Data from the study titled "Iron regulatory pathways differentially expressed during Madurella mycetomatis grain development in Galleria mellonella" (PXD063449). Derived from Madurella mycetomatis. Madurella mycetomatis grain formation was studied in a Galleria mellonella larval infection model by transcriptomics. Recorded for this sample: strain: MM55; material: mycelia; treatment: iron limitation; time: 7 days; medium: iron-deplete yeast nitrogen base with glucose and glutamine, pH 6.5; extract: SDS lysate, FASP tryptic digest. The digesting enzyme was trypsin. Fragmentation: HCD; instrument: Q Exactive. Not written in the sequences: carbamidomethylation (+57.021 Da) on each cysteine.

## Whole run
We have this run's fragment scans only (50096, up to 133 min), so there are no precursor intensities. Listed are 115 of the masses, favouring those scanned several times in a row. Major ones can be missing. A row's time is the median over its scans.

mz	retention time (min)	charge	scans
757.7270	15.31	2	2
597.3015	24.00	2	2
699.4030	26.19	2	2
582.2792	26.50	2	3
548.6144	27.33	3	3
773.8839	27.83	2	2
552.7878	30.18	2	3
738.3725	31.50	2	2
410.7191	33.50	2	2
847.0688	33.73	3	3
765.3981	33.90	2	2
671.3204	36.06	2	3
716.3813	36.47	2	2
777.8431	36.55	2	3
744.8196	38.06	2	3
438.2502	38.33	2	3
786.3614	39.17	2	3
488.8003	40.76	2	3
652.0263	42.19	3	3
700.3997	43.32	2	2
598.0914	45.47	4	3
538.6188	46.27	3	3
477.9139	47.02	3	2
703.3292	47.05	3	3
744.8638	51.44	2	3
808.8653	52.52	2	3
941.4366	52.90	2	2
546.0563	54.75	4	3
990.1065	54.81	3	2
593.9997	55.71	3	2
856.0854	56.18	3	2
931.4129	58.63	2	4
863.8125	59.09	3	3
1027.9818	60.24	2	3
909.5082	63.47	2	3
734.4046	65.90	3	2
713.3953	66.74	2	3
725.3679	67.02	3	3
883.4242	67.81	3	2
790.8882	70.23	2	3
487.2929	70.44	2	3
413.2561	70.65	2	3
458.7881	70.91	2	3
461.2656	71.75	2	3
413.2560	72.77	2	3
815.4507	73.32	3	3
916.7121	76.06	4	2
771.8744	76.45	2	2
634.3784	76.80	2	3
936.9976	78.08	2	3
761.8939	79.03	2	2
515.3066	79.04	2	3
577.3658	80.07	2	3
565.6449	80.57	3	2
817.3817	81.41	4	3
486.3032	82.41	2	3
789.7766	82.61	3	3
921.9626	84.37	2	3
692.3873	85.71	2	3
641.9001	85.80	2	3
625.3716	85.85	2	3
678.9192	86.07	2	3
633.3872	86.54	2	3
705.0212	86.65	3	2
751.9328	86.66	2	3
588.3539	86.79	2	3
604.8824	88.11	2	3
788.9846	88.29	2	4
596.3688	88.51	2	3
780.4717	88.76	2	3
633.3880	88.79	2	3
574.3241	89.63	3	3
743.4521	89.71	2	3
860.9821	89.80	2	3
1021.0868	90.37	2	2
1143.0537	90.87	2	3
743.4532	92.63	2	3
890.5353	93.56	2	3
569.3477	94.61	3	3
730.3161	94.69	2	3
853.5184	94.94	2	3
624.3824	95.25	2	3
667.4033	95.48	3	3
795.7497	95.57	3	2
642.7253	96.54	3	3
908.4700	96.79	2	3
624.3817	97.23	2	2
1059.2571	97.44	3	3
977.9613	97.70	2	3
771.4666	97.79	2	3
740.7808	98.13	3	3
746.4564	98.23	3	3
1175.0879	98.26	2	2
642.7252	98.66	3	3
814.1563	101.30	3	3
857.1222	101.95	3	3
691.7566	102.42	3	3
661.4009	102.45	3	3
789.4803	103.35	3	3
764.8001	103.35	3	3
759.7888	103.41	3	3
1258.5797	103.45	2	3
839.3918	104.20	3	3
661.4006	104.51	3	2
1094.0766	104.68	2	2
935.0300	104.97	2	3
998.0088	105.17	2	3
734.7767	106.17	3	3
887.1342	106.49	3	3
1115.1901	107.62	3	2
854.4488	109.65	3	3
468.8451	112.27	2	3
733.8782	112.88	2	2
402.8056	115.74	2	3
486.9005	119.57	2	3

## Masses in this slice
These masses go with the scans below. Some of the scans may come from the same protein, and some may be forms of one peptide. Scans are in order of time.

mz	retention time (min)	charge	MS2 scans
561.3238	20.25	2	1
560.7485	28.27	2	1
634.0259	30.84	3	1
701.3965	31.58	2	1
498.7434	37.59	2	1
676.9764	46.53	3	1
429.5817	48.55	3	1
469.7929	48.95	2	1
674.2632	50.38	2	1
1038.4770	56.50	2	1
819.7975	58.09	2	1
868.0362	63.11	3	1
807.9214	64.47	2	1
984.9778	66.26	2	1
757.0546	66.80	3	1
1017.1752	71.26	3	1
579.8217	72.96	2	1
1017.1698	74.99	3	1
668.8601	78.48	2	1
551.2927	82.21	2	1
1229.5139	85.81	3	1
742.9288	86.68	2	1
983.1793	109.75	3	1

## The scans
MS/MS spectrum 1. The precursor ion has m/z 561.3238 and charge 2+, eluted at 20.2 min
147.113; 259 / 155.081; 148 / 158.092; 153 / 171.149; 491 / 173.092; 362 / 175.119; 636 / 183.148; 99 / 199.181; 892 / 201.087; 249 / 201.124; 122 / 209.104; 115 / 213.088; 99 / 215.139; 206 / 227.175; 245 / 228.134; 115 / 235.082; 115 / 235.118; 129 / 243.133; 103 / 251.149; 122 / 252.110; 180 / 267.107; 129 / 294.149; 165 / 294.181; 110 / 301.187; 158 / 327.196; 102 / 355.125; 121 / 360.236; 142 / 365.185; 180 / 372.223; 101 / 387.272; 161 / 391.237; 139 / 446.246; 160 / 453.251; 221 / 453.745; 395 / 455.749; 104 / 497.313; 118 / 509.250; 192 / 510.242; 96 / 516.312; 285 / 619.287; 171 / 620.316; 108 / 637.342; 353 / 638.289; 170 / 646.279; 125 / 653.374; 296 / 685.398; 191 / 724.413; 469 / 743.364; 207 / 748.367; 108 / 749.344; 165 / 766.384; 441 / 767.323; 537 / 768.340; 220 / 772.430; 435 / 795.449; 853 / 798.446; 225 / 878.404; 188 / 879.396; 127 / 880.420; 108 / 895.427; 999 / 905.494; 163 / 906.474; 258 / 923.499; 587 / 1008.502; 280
What each peak is:
  175.119 y1 +R
  387.272 y3 +VI
  516.312 y4 +E
  653.374 y5 +H
  327.196 y5²⁺
  724.413 y6 +A
  795.449 y7 +A
  923.499 y8 +Q
  158.092 y1-NH3
  905.494 y8-H2O
  906.474 y8-NH3
  453.251 y8-H2O²⁺
  453.745 y8-NH3²⁺
  171.149 a2
Rank 1: VVQAAHEVIR
Reliability: 99%

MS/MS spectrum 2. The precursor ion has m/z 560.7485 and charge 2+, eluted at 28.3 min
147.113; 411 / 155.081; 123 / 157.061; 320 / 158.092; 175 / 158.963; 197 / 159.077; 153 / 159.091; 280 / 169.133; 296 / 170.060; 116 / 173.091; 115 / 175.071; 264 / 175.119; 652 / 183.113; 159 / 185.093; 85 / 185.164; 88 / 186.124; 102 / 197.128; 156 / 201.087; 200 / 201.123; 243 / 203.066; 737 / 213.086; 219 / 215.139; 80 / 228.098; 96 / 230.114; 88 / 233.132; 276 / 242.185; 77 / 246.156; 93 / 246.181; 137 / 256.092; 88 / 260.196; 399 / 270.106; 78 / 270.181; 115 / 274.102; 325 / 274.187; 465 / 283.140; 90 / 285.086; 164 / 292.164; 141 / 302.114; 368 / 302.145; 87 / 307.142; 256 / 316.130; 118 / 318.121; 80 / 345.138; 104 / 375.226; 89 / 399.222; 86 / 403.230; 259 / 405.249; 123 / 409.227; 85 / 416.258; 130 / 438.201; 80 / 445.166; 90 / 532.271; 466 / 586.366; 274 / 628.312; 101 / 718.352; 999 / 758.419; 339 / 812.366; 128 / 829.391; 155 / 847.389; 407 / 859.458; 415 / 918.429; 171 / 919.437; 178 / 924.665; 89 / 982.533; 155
What each peak is:
  175.119 y1 +R
  274.187 y2 +V
  403.230 y3 +E
  532.271 y4 +E
  718.352 y5 +W
  847.389 y6 +E
  918.429 y7 +A
  203.066 b2 +SD
  274.102 b3 +A
  158.092 y1-NH3
  256.092 b3-H2O
  175.071 a2
  159.091 immonium W
  919.437 y7+i
Rank 1: SDAEWEEVR
Reliability: 99%

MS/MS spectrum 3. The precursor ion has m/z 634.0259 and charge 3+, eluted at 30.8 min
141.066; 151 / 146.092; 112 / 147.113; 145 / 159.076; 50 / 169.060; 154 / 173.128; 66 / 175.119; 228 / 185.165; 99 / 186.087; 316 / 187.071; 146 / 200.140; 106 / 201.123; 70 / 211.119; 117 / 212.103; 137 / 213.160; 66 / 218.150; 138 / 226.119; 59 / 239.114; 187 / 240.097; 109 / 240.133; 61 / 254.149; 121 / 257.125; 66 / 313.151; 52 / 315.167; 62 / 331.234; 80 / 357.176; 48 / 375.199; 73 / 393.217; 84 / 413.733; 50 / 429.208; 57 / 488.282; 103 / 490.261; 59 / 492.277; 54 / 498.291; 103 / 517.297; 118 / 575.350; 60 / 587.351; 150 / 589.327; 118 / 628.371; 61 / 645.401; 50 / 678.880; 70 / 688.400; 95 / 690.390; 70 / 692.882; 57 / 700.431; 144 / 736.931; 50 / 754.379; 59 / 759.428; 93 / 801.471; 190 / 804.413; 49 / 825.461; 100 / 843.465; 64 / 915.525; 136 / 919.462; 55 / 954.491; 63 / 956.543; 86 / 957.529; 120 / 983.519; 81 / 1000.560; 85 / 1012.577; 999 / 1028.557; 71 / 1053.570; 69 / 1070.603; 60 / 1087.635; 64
What each peak is:
  147.113 y1 +K
  218.150 y2 +A
  331.234 y3 +I
  517.297 y5 +GE
  645.401 y6 +K
  759.428 y7 +N
  736.931 y13²⁺
  186.087 b2 +AN
  1028.557 b9
  200.140 y2-H2O
  201.123 y2-NH3
  628.371 y6-NH3
  678.880 y12-NH3²⁺
  169.060 b2-NH3
  1000.560 a9
  315.167 internal-KGE
  357.176 internal-NLE
  429.208 internal-NKGE
Rank 1: ANLEVRPTFINKGEIAK
Reliability: 99%
Looks chimeric with: QQPNTLVLAER, charge 2, m/z 634.85; its peaks: y1 175.119, b2 257.125, y3 375.199, y4 488.282, y5 587.351, y6 700.431, y8 915.525, y9 1012.577

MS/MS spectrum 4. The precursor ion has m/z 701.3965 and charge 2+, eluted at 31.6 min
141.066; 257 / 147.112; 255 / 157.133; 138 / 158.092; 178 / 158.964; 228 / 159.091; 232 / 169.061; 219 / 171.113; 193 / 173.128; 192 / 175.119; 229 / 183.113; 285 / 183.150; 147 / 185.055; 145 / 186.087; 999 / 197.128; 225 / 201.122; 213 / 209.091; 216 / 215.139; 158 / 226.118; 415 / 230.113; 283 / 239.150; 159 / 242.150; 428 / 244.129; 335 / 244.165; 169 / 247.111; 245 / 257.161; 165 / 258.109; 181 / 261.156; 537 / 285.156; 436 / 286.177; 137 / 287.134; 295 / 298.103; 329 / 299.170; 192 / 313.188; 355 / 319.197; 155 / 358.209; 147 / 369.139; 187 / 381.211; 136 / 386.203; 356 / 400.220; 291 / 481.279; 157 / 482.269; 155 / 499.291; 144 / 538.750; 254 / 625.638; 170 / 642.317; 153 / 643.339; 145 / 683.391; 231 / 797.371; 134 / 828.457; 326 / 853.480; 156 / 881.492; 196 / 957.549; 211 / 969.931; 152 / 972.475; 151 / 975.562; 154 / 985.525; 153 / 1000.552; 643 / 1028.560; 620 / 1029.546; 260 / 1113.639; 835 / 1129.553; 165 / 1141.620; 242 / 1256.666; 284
Compared with scan 3, this peptide measures about 498.28 Da lighter. Recurring here: that scan's b2, b9 and y1. Moved by the same mass: that scan's y7 to 261.156 (y2 here).
What each peak is:
  147.112 y1 +K
  261.156 y2 +N
  186.087 b2 +AN
  299.170 b3 +L
  683.391 b6 +EVR
  881.492 b8 +PT
  1028.560 b9 +F
  1141.620 b10 +I
  244.129 y2-NH3
  957.549 y8-NH3
  169.061 b2-NH3
  158.092 a2
  1000.552 a9
  1113.639 a10
  482.269 internal-EVRP
Rank 1: ANLEVRPTFINK
Reliability: 99%

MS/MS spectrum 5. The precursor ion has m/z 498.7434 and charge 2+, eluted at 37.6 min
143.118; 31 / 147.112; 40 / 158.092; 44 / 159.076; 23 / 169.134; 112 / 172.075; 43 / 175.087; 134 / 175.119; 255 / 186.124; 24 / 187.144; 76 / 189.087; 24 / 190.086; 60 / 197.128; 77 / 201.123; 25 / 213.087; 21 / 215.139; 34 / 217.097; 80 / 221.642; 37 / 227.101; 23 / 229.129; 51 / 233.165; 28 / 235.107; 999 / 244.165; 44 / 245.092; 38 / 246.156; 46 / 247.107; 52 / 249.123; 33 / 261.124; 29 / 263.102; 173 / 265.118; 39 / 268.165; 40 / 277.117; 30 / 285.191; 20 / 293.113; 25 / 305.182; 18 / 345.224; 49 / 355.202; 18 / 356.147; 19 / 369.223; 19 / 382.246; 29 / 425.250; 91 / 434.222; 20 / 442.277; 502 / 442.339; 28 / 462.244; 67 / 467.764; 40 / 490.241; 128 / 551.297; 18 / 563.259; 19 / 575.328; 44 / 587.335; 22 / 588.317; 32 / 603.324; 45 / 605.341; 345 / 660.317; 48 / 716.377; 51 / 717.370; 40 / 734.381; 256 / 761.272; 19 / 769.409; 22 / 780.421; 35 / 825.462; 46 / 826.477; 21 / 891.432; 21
What each peak is:
  175.119 y1 +R
  246.156 y2 +A
  345.224 y3 +V
  442.277 y4 +P
  221.642 y4²⁺
  605.341 y5 +Y
  734.381 y6 +E
  263.102 b2 +DF
  158.092 y1-NH3
  229.129 y2-NH3
  425.250 y4-NH3
  588.317 y5-NH3
  716.377 y6-H2O
  245.092 b2-H2O
  235.107 a2
  169.134 internal-PV-CO
  197.128 internal-PV
  249.123 internal-FE-CO
  261.124 internal-YP
  265.118 internal-EY-CO
  268.165 internal-PVA
  277.117 internal-FE
  293.113 internal-EY
Rank 1: DFEYPVAR
Reliability: 99%

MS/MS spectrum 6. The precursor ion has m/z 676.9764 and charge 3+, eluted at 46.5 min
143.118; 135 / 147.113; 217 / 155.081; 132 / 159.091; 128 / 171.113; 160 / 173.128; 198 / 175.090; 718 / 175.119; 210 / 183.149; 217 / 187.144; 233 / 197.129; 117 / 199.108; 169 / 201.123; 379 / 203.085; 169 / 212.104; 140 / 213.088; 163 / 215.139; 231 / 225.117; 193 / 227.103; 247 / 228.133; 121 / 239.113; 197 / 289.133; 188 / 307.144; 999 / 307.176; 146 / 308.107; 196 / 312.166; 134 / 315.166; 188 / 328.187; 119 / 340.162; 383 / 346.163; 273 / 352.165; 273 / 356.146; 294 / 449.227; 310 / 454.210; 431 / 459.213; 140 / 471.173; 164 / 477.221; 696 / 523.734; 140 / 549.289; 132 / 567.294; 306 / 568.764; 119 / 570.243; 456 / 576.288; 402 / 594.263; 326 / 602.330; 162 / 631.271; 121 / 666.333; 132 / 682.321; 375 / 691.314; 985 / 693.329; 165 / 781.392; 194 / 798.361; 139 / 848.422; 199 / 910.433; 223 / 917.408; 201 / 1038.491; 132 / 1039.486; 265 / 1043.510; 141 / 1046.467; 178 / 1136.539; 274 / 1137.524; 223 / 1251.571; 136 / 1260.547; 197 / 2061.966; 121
What each peak is:
  147.113 y1 +K
  307.144 y2 +C
  454.210 y3 +F
  567.294 y4 +L
  682.321 y5 +D
  781.392 y6 +V
  910.433 y7 +E
  1039.486 y8 +E
  1136.539 y9 +P
  568.764 y9²⁺
  1251.571 y10 +D
  203.085 b2 +AM
  289.133 y2-H2O
  175.090 a2
  212.104 internal-PGG
  328.187 internal-VDL
  340.162 internal-PGGQ
  356.146 internal-PEE
  471.173 internal-DPEE
  477.221 internal-PGGQH
  570.243 internal-PEEVD
  576.288 internal-PGGQHV
Rank 1: AMPGGQHVDPEEVDLFCK
Reliability: 99%

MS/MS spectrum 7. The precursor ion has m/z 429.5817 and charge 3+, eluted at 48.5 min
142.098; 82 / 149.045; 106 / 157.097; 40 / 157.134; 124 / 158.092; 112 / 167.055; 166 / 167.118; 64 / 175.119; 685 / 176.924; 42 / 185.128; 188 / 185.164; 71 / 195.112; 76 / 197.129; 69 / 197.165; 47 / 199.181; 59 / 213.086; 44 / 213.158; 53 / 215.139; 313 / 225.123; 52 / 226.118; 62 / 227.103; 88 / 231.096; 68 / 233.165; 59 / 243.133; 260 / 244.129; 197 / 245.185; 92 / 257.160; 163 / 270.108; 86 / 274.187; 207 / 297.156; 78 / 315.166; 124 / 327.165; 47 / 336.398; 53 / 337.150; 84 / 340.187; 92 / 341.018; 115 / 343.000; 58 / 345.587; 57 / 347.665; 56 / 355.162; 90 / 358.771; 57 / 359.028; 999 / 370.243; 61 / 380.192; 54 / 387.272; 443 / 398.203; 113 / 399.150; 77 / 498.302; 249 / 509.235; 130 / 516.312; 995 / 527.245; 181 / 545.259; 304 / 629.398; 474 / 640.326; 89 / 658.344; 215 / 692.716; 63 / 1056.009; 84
What each peak is:
  175.119 y1 +R
  274.187 y2 +V
  387.272 y3 +L
  516.312 y4 +E
  629.398 y5 +L
  244.129 b2 +KD
  315.166 b3 +A
  545.259 b5 +TE
  658.344 b6 +I
  158.092 y1-NH3
  257.160 y2-NH3
  370.243 y3-NH3
  498.302 y4-H2O
  226.118 b2-H2O
  227.103 b2-NH3
  297.156 b3-H2O
  398.203 b4-H2O
  527.245 b5-H2O
  640.326 b6-H2O
  185.164 internal-LV-CO
  213.086 internal-TE-H2O
  213.158 internal-LV
  215.139 internal-EI-CO
  225.123 internal-EI-H2O
  231.096 internal-TE
  243.133 internal-EI
Rank 1: KDATEILELVR
Reliability: 99%

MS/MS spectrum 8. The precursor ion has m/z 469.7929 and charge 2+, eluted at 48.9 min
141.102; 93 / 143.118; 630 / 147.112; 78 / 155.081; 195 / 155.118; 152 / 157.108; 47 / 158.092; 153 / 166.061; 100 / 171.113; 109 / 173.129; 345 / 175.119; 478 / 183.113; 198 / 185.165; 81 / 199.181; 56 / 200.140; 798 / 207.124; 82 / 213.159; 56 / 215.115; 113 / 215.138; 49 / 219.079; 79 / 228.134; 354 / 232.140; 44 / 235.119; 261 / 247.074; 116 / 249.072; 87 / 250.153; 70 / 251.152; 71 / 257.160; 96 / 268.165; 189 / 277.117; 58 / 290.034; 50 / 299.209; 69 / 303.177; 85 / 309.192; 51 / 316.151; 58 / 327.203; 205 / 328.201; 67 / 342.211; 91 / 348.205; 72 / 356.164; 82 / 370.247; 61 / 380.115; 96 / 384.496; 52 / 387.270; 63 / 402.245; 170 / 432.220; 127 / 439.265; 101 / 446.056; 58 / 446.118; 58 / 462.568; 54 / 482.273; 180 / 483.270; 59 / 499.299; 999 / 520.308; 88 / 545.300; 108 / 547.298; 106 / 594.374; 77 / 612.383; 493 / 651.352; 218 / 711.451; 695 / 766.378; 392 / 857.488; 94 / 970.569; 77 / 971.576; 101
What each peak is:
  175.119 y1 +R
  232.140 y2 +G
  402.245 y4 +GI
  499.299 y5 +P
  250.153 y5²⁺
  612.383 y6 +L
  711.451 y7 +V
  228.134 b2 +NL
  327.203 b3 +V
  157.108 y1-H2O
  158.092 y1-NH3
  215.115 y2-NH3
  328.201 y3-NH3
  482.273 y5-NH3
  309.192 b3-H2O
  520.308 b5-NH3
  200.140 a2
  299.209 a3
  143.118 internal-GI-CO
  155.081 internal-PG
  171.113 internal-GI
  185.165 internal-LV-CO
  213.159 internal-LV
  268.165 internal-LPG
Rank 1: NLVLPGIGR
Reliability: 99%

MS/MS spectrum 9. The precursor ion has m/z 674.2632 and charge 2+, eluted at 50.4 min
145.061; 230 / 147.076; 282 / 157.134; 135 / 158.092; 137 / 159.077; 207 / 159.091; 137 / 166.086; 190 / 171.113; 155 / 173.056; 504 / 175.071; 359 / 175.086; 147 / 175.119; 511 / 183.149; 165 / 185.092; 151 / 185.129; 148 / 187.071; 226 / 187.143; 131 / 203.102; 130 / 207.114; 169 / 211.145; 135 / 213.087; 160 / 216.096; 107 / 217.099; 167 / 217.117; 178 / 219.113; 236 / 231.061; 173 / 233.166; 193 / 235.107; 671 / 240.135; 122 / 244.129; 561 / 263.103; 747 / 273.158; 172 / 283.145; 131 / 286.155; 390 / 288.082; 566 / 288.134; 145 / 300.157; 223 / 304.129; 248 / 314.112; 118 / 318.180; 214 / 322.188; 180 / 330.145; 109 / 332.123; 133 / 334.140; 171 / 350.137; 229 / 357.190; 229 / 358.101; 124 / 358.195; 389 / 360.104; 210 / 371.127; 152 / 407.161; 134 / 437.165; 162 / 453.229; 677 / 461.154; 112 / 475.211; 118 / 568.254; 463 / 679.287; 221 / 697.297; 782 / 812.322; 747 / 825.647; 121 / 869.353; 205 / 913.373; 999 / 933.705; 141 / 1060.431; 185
What each peak is:
  175.119 y1 +R
  322.188 y2 +F
  453.229 y3 +M
  568.254 y4 +D
  697.297 y5 +E
  812.322 y6 +D
  913.373 y7 +T
  1060.431 y8 +F
  173.056 b2 +GD
  288.082 b3 +D
  158.092 y1-NH3
  679.287 y5-H2O
  145.061 a2
  360.104 internal-DED
  461.154 internal-TDED
Rank 1: GDDFTDEDMFR
Reliability: 99%

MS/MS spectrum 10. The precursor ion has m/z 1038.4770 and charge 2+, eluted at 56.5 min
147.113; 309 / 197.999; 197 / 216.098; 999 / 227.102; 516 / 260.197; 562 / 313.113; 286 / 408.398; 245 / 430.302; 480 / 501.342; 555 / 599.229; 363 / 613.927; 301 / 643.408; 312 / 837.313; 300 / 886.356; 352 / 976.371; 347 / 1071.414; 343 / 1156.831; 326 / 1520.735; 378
What each peak is:
  147.113 y1 +K
  260.197 y2 +L
  430.302 y4 +AV
  501.342 y5 +A
  643.408 y7 +AA
  1520.735 y15
  216.098 b2 +TN
  313.113 b3-NH3
  227.102 internal-PE
  599.229 internal-PEGGEE
Rank 1: TNNPEGGEENFDEAAAAVLK
Reliability: 90%

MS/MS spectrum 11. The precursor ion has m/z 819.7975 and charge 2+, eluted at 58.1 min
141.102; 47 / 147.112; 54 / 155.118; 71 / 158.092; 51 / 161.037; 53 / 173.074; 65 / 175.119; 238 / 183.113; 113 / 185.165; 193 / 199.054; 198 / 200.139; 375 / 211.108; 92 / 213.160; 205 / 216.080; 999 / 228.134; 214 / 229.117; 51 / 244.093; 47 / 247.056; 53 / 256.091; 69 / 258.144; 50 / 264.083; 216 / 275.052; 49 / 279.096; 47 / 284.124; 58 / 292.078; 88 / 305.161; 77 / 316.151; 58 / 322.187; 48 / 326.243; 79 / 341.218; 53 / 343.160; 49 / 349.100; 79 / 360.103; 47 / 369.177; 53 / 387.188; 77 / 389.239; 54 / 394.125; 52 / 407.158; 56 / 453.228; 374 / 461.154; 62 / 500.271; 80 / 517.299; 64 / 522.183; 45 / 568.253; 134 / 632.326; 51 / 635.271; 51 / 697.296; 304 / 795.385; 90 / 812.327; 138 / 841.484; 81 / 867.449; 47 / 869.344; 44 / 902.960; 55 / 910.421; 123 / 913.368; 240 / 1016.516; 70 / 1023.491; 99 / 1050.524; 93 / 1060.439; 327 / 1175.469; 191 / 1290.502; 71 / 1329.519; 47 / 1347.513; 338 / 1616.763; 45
Relative to scan 9, the neutral mass is about 291.07 Da heavier. The peaks in common include that scan's y1, y2, y3, y4, y5, y6, y7 and y8.
What each peak is:
  175.119 y1 +R
  322.187 y2 +F
  453.228 y3 +M
  568.253 y4 +D
  697.296 y5 +E
  812.327 y6 +D
  913.368 y7 +T
  1060.439 y8 +F
  1175.469 y9 +D
  1290.502 y10 +D
  1347.513 y11 +G
  292.078 b2 +CM
  349.100 b3 +G
  158.092 y1-NH3
  305.161 y2-NH3
  264.083 a2
  360.103 internal-DED
  461.154 internal-TDED
Rank 1: CMGDDFTDEDMFR
Reliability: 99%

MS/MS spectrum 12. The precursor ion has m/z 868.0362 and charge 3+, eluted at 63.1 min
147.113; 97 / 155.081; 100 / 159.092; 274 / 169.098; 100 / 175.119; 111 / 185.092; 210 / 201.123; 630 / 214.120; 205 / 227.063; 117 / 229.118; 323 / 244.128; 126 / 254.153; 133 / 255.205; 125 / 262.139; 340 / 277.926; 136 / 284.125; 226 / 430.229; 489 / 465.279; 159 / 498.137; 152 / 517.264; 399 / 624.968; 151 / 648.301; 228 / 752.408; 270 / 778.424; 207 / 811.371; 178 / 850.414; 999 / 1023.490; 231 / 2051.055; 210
What each peak is:
  147.113 y1 +K
  262.139 y2 +D
  430.229 y4 +PA
  517.264 y5 +S
  648.301 y6 +M
  811.371 y7 +Y
  229.118 b2 +VE
  244.128 y2-H2O
  201.123 a2
  155.081 internal-PG
  169.098 internal-PA
  185.092 internal-SP
  284.125 internal-PAD
  159.092 immonium W
Rank 1: VEDDDDSPGLKDGFDWYMSPADK
Reliability: 90%

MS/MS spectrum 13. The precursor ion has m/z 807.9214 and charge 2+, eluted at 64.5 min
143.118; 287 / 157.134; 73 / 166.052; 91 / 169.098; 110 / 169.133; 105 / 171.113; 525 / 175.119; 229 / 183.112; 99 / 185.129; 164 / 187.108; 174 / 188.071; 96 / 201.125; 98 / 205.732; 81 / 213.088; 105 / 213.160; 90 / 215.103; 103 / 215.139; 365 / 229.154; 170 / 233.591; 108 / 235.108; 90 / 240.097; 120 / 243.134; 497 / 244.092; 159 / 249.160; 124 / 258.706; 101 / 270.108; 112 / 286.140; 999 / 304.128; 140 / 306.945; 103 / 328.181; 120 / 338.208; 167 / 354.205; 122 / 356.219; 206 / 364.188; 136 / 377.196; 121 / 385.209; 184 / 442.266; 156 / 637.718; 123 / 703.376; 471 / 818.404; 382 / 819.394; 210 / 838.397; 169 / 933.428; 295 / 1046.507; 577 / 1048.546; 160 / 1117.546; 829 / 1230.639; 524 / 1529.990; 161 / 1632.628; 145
What each peak is:
  175.119 y1 +R
  703.376 y6
  818.404 y7 +D
  933.428 y8 +D
  1046.507 y9 +L
  1117.546 y10 +A
  1230.639 y11 +L
  171.113 b2 +GL
  286.140 b3 +D
  385.209 b4 +V
  143.118 a2
  157.134 internal-LA-CO
  185.129 internal-LA
  187.108 internal-DV-CO
  213.160 internal-VL
  215.103 internal-DV
  215.139 internal-TL
  244.092 internal-NE
Rank 1: GLDVLALDDNETLAR
Reliability: 99%

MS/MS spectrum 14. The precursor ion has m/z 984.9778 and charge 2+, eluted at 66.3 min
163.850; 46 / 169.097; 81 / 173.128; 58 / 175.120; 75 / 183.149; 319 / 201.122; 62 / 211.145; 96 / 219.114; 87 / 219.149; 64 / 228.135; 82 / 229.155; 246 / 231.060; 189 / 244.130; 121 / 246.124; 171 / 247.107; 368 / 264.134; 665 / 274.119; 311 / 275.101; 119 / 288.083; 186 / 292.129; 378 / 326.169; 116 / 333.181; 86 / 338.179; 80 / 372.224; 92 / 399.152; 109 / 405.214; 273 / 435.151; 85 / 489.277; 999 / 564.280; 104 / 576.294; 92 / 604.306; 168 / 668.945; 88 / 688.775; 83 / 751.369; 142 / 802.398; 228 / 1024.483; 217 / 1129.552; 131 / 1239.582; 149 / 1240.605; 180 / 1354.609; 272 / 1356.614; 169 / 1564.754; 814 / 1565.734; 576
What each peak is:
  175.120 y1 +R
  489.277 y5
  604.306 y6 +D
  751.369 y7 +F
  1024.483 y9 +CI
  1239.582 y11 +NT
  1354.609 y12 +D
  1564.754 y14 +PI
  292.129 b2 +QY
  405.214 b3 +I
  274.119 b2-H2O
  275.101 b2-NH3
  264.134 a2
  183.149 internal-IP-CO
  211.145 internal-IP
  228.135 internal-GVA
  326.169 internal-PID
Rank 1: QYIPIDNTCIFDGVASR
Reliability: 99%

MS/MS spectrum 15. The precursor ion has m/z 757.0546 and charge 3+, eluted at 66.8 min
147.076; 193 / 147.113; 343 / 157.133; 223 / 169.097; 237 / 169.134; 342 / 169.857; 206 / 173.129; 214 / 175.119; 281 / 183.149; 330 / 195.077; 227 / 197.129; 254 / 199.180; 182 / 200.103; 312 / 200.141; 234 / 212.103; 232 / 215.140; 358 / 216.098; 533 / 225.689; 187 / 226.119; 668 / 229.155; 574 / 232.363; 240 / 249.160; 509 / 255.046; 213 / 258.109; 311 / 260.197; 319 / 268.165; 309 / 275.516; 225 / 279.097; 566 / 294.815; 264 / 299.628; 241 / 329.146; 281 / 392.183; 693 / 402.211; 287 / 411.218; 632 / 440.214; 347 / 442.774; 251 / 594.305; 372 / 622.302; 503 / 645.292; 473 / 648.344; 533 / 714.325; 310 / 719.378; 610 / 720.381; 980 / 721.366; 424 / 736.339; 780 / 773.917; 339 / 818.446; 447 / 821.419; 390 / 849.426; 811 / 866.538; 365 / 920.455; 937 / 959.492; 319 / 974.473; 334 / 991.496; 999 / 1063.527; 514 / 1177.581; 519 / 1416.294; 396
What each peak is:
  147.113 y1 +K
  260.197 y2 +I
  648.344 y5 +QEM
  719.378 y6 +A
  818.446 y7 +V
  1063.527 y10 +GGM
  622.302 b7
  736.339 b8 +N
  849.426 b9 +I
  920.455 b10 +A
  991.496 b11 +A
  974.473 b11-NH3
  594.305 b13-H2O²⁺
  216.098 internal-TGG
  329.146 internal-AQE
  720.381 y6+i
Rank 1: AGGGELHNIAALTGGMVAQEMIK via the M+1 peak
Reliability: 99%

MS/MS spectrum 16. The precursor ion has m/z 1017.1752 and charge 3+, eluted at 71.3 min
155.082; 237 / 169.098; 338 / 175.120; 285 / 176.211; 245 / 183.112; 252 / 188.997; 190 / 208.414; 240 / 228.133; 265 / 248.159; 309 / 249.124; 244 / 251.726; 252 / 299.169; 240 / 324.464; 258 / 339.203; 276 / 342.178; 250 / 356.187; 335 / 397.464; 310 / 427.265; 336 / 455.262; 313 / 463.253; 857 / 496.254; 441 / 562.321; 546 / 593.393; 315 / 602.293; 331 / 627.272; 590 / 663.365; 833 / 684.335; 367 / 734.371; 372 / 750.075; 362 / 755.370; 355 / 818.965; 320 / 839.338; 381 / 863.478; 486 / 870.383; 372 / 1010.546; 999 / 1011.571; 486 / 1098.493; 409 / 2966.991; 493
What each peak is:
  248.159 y2 +TK
  463.253 y5 +GAS
  562.321 y6 +V
  663.365 y7 +T
  863.478 y9 +TV
  1010.546 y10 +F
  299.169 b3 +ALN
  356.187 b4 +G
  455.262 b5 +V
  427.265 a5
  228.133 internal-VGA
Rank 1: ALNGVSAPSEGANATEVAADNVFTVTVGASTK via the M+1 peak
Reliability: 85%

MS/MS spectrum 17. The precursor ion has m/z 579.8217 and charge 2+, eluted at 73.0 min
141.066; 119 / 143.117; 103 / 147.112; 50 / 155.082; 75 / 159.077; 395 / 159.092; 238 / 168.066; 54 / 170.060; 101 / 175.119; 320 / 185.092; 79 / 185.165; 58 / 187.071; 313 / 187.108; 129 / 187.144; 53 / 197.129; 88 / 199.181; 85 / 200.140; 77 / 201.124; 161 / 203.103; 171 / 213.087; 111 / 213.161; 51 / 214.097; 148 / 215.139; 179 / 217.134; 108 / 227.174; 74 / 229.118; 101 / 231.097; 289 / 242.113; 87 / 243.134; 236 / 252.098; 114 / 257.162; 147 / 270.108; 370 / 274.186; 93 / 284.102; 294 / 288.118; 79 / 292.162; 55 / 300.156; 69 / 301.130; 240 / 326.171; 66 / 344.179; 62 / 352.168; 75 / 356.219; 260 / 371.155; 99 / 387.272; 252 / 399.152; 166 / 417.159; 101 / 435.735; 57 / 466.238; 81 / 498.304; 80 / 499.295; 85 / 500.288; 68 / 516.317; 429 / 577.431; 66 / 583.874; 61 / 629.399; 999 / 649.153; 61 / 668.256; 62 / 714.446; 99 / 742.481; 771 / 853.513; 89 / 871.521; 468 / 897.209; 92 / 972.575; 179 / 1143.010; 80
Compared with scan 7, this peptide measures about 128.09 Da lighter. Recurring here: scan 7's y1, y2, y3, y4 and y5. Shifted by that mass: scan 7's b3 to 187.071 (b2 here), b5 to 417.159 (b4 here).
What each peak is:
  175.119 y1 +R
  274.186 y2 +V
  387.272 y3 +L
  516.317 y4 +E
  629.399 y5 +L
  742.481 y6 +I
  871.521 y7 +E
  972.575 y8 +T
  187.071 b2 +DA
  288.118 b3 +T
  417.159 b4 +E
  257.162 y2-NH3
  498.304 y4-H2O
  499.295 y4-NH3
  853.513 y7-H2O
  270.108 b3-H2O
  399.152 b4-H2O
  159.077 a2
  185.165 internal-LV-CO
  199.181 internal-IL-CO
  203.103 internal-TE-CO
  213.087 internal-TE-H2O
  213.161 internal-LV
  215.139 internal-EI-CO
  227.174 internal-IL
  231.097 internal-TE
  243.134 internal-EI
  326.171 internal-TEI-H2O
  344.179 internal-TEI
  356.219 internal-EIL
Rank 1: DATEILELVR
Reliability: 99%

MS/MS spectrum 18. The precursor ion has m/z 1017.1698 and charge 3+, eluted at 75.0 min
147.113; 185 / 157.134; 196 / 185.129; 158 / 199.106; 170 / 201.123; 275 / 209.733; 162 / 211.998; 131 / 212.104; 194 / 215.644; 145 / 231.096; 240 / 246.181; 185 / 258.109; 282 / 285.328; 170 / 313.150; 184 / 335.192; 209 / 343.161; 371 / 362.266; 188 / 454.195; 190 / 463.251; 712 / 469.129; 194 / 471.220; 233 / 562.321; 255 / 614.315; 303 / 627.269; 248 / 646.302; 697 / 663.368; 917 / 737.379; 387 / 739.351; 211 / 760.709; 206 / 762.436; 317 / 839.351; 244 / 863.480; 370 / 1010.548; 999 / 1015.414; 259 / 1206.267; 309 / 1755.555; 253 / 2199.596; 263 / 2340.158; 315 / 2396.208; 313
What each peak is:
  147.113 y1 +K
  335.192 y3 +ST
  463.251 y5 +GA
  562.321 y6 +V
  663.368 y7 +T
  762.436 y8 +V
  863.480 y9 +T
  1010.548 y10 +F
  185.129 b2 +AL
  614.315 b7
  157.134 a2
  258.109 internal-EGA
  343.161 internal-SAPS
Rank 1: ALN(deam)GVSAPSEGANATEVAADNVFTVTVGASTK
Reliability: 90%

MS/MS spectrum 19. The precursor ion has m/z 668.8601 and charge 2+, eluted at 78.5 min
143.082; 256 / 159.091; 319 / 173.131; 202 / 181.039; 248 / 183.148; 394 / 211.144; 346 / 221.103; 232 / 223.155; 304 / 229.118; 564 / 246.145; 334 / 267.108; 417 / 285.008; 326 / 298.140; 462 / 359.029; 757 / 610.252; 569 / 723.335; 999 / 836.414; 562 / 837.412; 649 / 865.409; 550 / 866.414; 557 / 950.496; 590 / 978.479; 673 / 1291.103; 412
What each peak is: nothing assigned
Rank 1: no peptide assigned

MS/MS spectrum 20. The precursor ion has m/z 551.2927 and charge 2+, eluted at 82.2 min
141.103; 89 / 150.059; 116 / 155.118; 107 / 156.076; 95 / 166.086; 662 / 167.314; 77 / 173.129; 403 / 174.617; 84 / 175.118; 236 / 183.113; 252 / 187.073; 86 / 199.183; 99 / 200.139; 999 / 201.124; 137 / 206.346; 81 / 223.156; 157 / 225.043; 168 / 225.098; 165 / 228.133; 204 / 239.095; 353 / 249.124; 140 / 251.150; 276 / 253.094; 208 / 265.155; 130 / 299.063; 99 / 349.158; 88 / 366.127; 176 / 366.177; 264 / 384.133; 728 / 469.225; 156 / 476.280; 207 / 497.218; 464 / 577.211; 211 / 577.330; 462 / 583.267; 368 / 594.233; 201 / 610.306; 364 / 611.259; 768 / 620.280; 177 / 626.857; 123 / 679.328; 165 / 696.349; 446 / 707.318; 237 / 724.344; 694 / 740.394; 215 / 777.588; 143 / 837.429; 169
What each peak is: nothing assigned
Rank 1: none found

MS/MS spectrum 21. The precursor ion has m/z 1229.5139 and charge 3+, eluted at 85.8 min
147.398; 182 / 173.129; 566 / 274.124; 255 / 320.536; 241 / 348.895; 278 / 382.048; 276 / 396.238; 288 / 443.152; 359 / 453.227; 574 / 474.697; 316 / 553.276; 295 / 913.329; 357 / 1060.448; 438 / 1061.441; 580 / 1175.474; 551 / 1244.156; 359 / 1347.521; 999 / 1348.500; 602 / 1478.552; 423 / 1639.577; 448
What each peak is:
  453.227 y3 +MFR
  1060.448 y8
  1175.474 y9 +D
  1347.521 y11 +GD
  1478.552 y12 +M
  173.129 a2
  274.124 internal-LC
Rank 1: TVGSNNDQGDDDGNKLGFVLCMGDDFTDEDMFR via the M+2 peak
Reliability: 55%

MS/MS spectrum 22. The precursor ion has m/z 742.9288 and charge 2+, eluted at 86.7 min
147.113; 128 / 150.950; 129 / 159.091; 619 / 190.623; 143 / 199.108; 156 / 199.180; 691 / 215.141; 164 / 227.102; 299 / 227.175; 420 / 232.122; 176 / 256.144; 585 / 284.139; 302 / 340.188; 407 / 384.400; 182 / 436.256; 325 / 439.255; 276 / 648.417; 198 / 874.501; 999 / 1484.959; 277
What each peak is:
  147.113 y1 +K
  436.256 y4 +AFA
  874.501 y8
  227.175 b2 +LL
  199.180 a2
  199.108 internal-TP
  215.141 internal-LT
  227.102 internal-PE
  256.144 internal-PW-CO
  284.139 internal-PW
  340.188 internal-PEL
  439.255 internal-PELV
  159.091 immonium W
Rank 1: LLTPWPELVAFAK
Reliability: 90%

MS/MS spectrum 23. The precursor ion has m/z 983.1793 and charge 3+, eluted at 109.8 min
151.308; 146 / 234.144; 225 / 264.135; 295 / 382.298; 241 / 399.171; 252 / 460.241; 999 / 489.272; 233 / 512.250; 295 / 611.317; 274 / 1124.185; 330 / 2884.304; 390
What each peak is:
  234.144 y2 +SK
  460.241 y4 +PE
  489.272 b4
  512.250 internal-LPDW
  611.317 internal-PDWLV
Rank 1: IIFDLINGEYADVPTTLPDWLVPESK via the M+2 peak
Reliability: 55%

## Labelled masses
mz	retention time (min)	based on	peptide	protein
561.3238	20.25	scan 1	VVQAAHEVIR	NEDD8-activating enzyme E1 regulatory subunit (A0A175WI39)
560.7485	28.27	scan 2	SDAEWEEVR	Endocytosis protein 3 (A0A175VYT5)
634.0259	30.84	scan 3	ANLEVRPTFINKGEIAK	Trehalose-phosphatase (A0A175WCT4)
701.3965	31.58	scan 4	ANLEVRPTFINK	Trehalose-phosphatase (A0A175WCT4)
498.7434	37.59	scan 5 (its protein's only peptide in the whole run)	DFEYPVAR	homogentisate 1,2-dioxygenase (A0A175W0Y4) (rests on one peptide)
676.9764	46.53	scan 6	AMPGGQHVDPEEVDLFCK	NEDD8-activating enzyme E1 regulatory subunit (A0A175WI39)
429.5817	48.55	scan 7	KDATEILELVR	NEDD8-activating enzyme E1 regulatory subunit (A0A175WI39)
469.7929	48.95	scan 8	NLVLPGIGR	NEDD8-activating enzyme E1 regulatory subunit (A0A175WI39)
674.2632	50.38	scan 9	GDDFTDEDMFR	Trehalose-phosphatase (A0A175WCT4)
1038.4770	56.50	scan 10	TNNPEGGEENFDEAAAAVLK	NEDD8-activating enzyme E1 regulatory subunit (A0A175WI39)
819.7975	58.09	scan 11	CMGDDFTDEDMFR	Trehalose-phosphatase (A0A175WCT4)
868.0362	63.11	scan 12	VEDDDDSPGLKDGFDWYMSPADK	Endocytosis protein 3 (A0A175VYT5)
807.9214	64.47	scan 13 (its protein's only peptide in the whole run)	GLDVLALDDNETLAR	Uncharacterized protein (A0A175W696) (rests on one peptide)
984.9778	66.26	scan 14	QYIPIDNTCIFDGVASR	NEDD8-activating enzyme E1 regulatory subunit (A0A175WI39)
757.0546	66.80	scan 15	AGGGELHNIAALTGGMVAQEMIK via the M+1 peak	NEDD8-activating enzyme E1 regulatory subunit (A0A175WI39)
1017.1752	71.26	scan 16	ALNGVSAPSEGANATEVAADNVFTVTVGASTK via the M+1 peak	Trehalose-phosphatase (A0A175WCT4)
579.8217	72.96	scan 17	DATEILELVR	NEDD8-activating enzyme E1 regulatory subunit (A0A175WI39)
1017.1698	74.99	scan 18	ALN(deam)GVSAPSEGANATEVAADNVFTVTVGASTK	Trehalose-phosphatase (A0A175WCT4)
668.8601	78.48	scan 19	unassigned	-
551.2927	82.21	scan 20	unassigned	-
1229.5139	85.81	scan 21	TVGSNNDQGDDDGNKLGFVLCMGDDFTDEDMFR via the M+2 peak (uncertain)	Trehalose-phosphatase (A0A175WCT4), if the peptide is right
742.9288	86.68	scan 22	LLTPWPELVAFAK	NEDD8-activating enzyme E1 regulatory subunit (A0A175WI39)
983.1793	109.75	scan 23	IIFDLINGEYADVPTTLPDWLVPESK via the M+2 peak (uncertain)	Endocytosis protein 3 (A0A175VYT5), if the peptide is right

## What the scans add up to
- Scans 1, 6, 7, 8, 10, 14, 15, 17 and 22: 9 peptides of NEDD8-activating enzyme E1 regulatory subunit (MMYC01_200230, A0A175WI39). These scans cover residues 60-68, 200-212, 270-289, 364-392, 481-513 and 518-534 of its 540 residues.
- Scans 2 and 12: 2 peptides of Endocytosis protein 3 (MMYC01_206262, A0A175VYT5). These scans cover residues 117-139 and 282-290 of its 397 residues. Scan 23 may belong here too.
- Scans 3, 4, 9, 11, 16 and 18: 5 peptides of Trehalose-phosphatase (MMYC01_201933, A0A175WCT4). These scans cover residues 853-869 and 901-945 of its 1001 residues. Scan 21 may belong here too.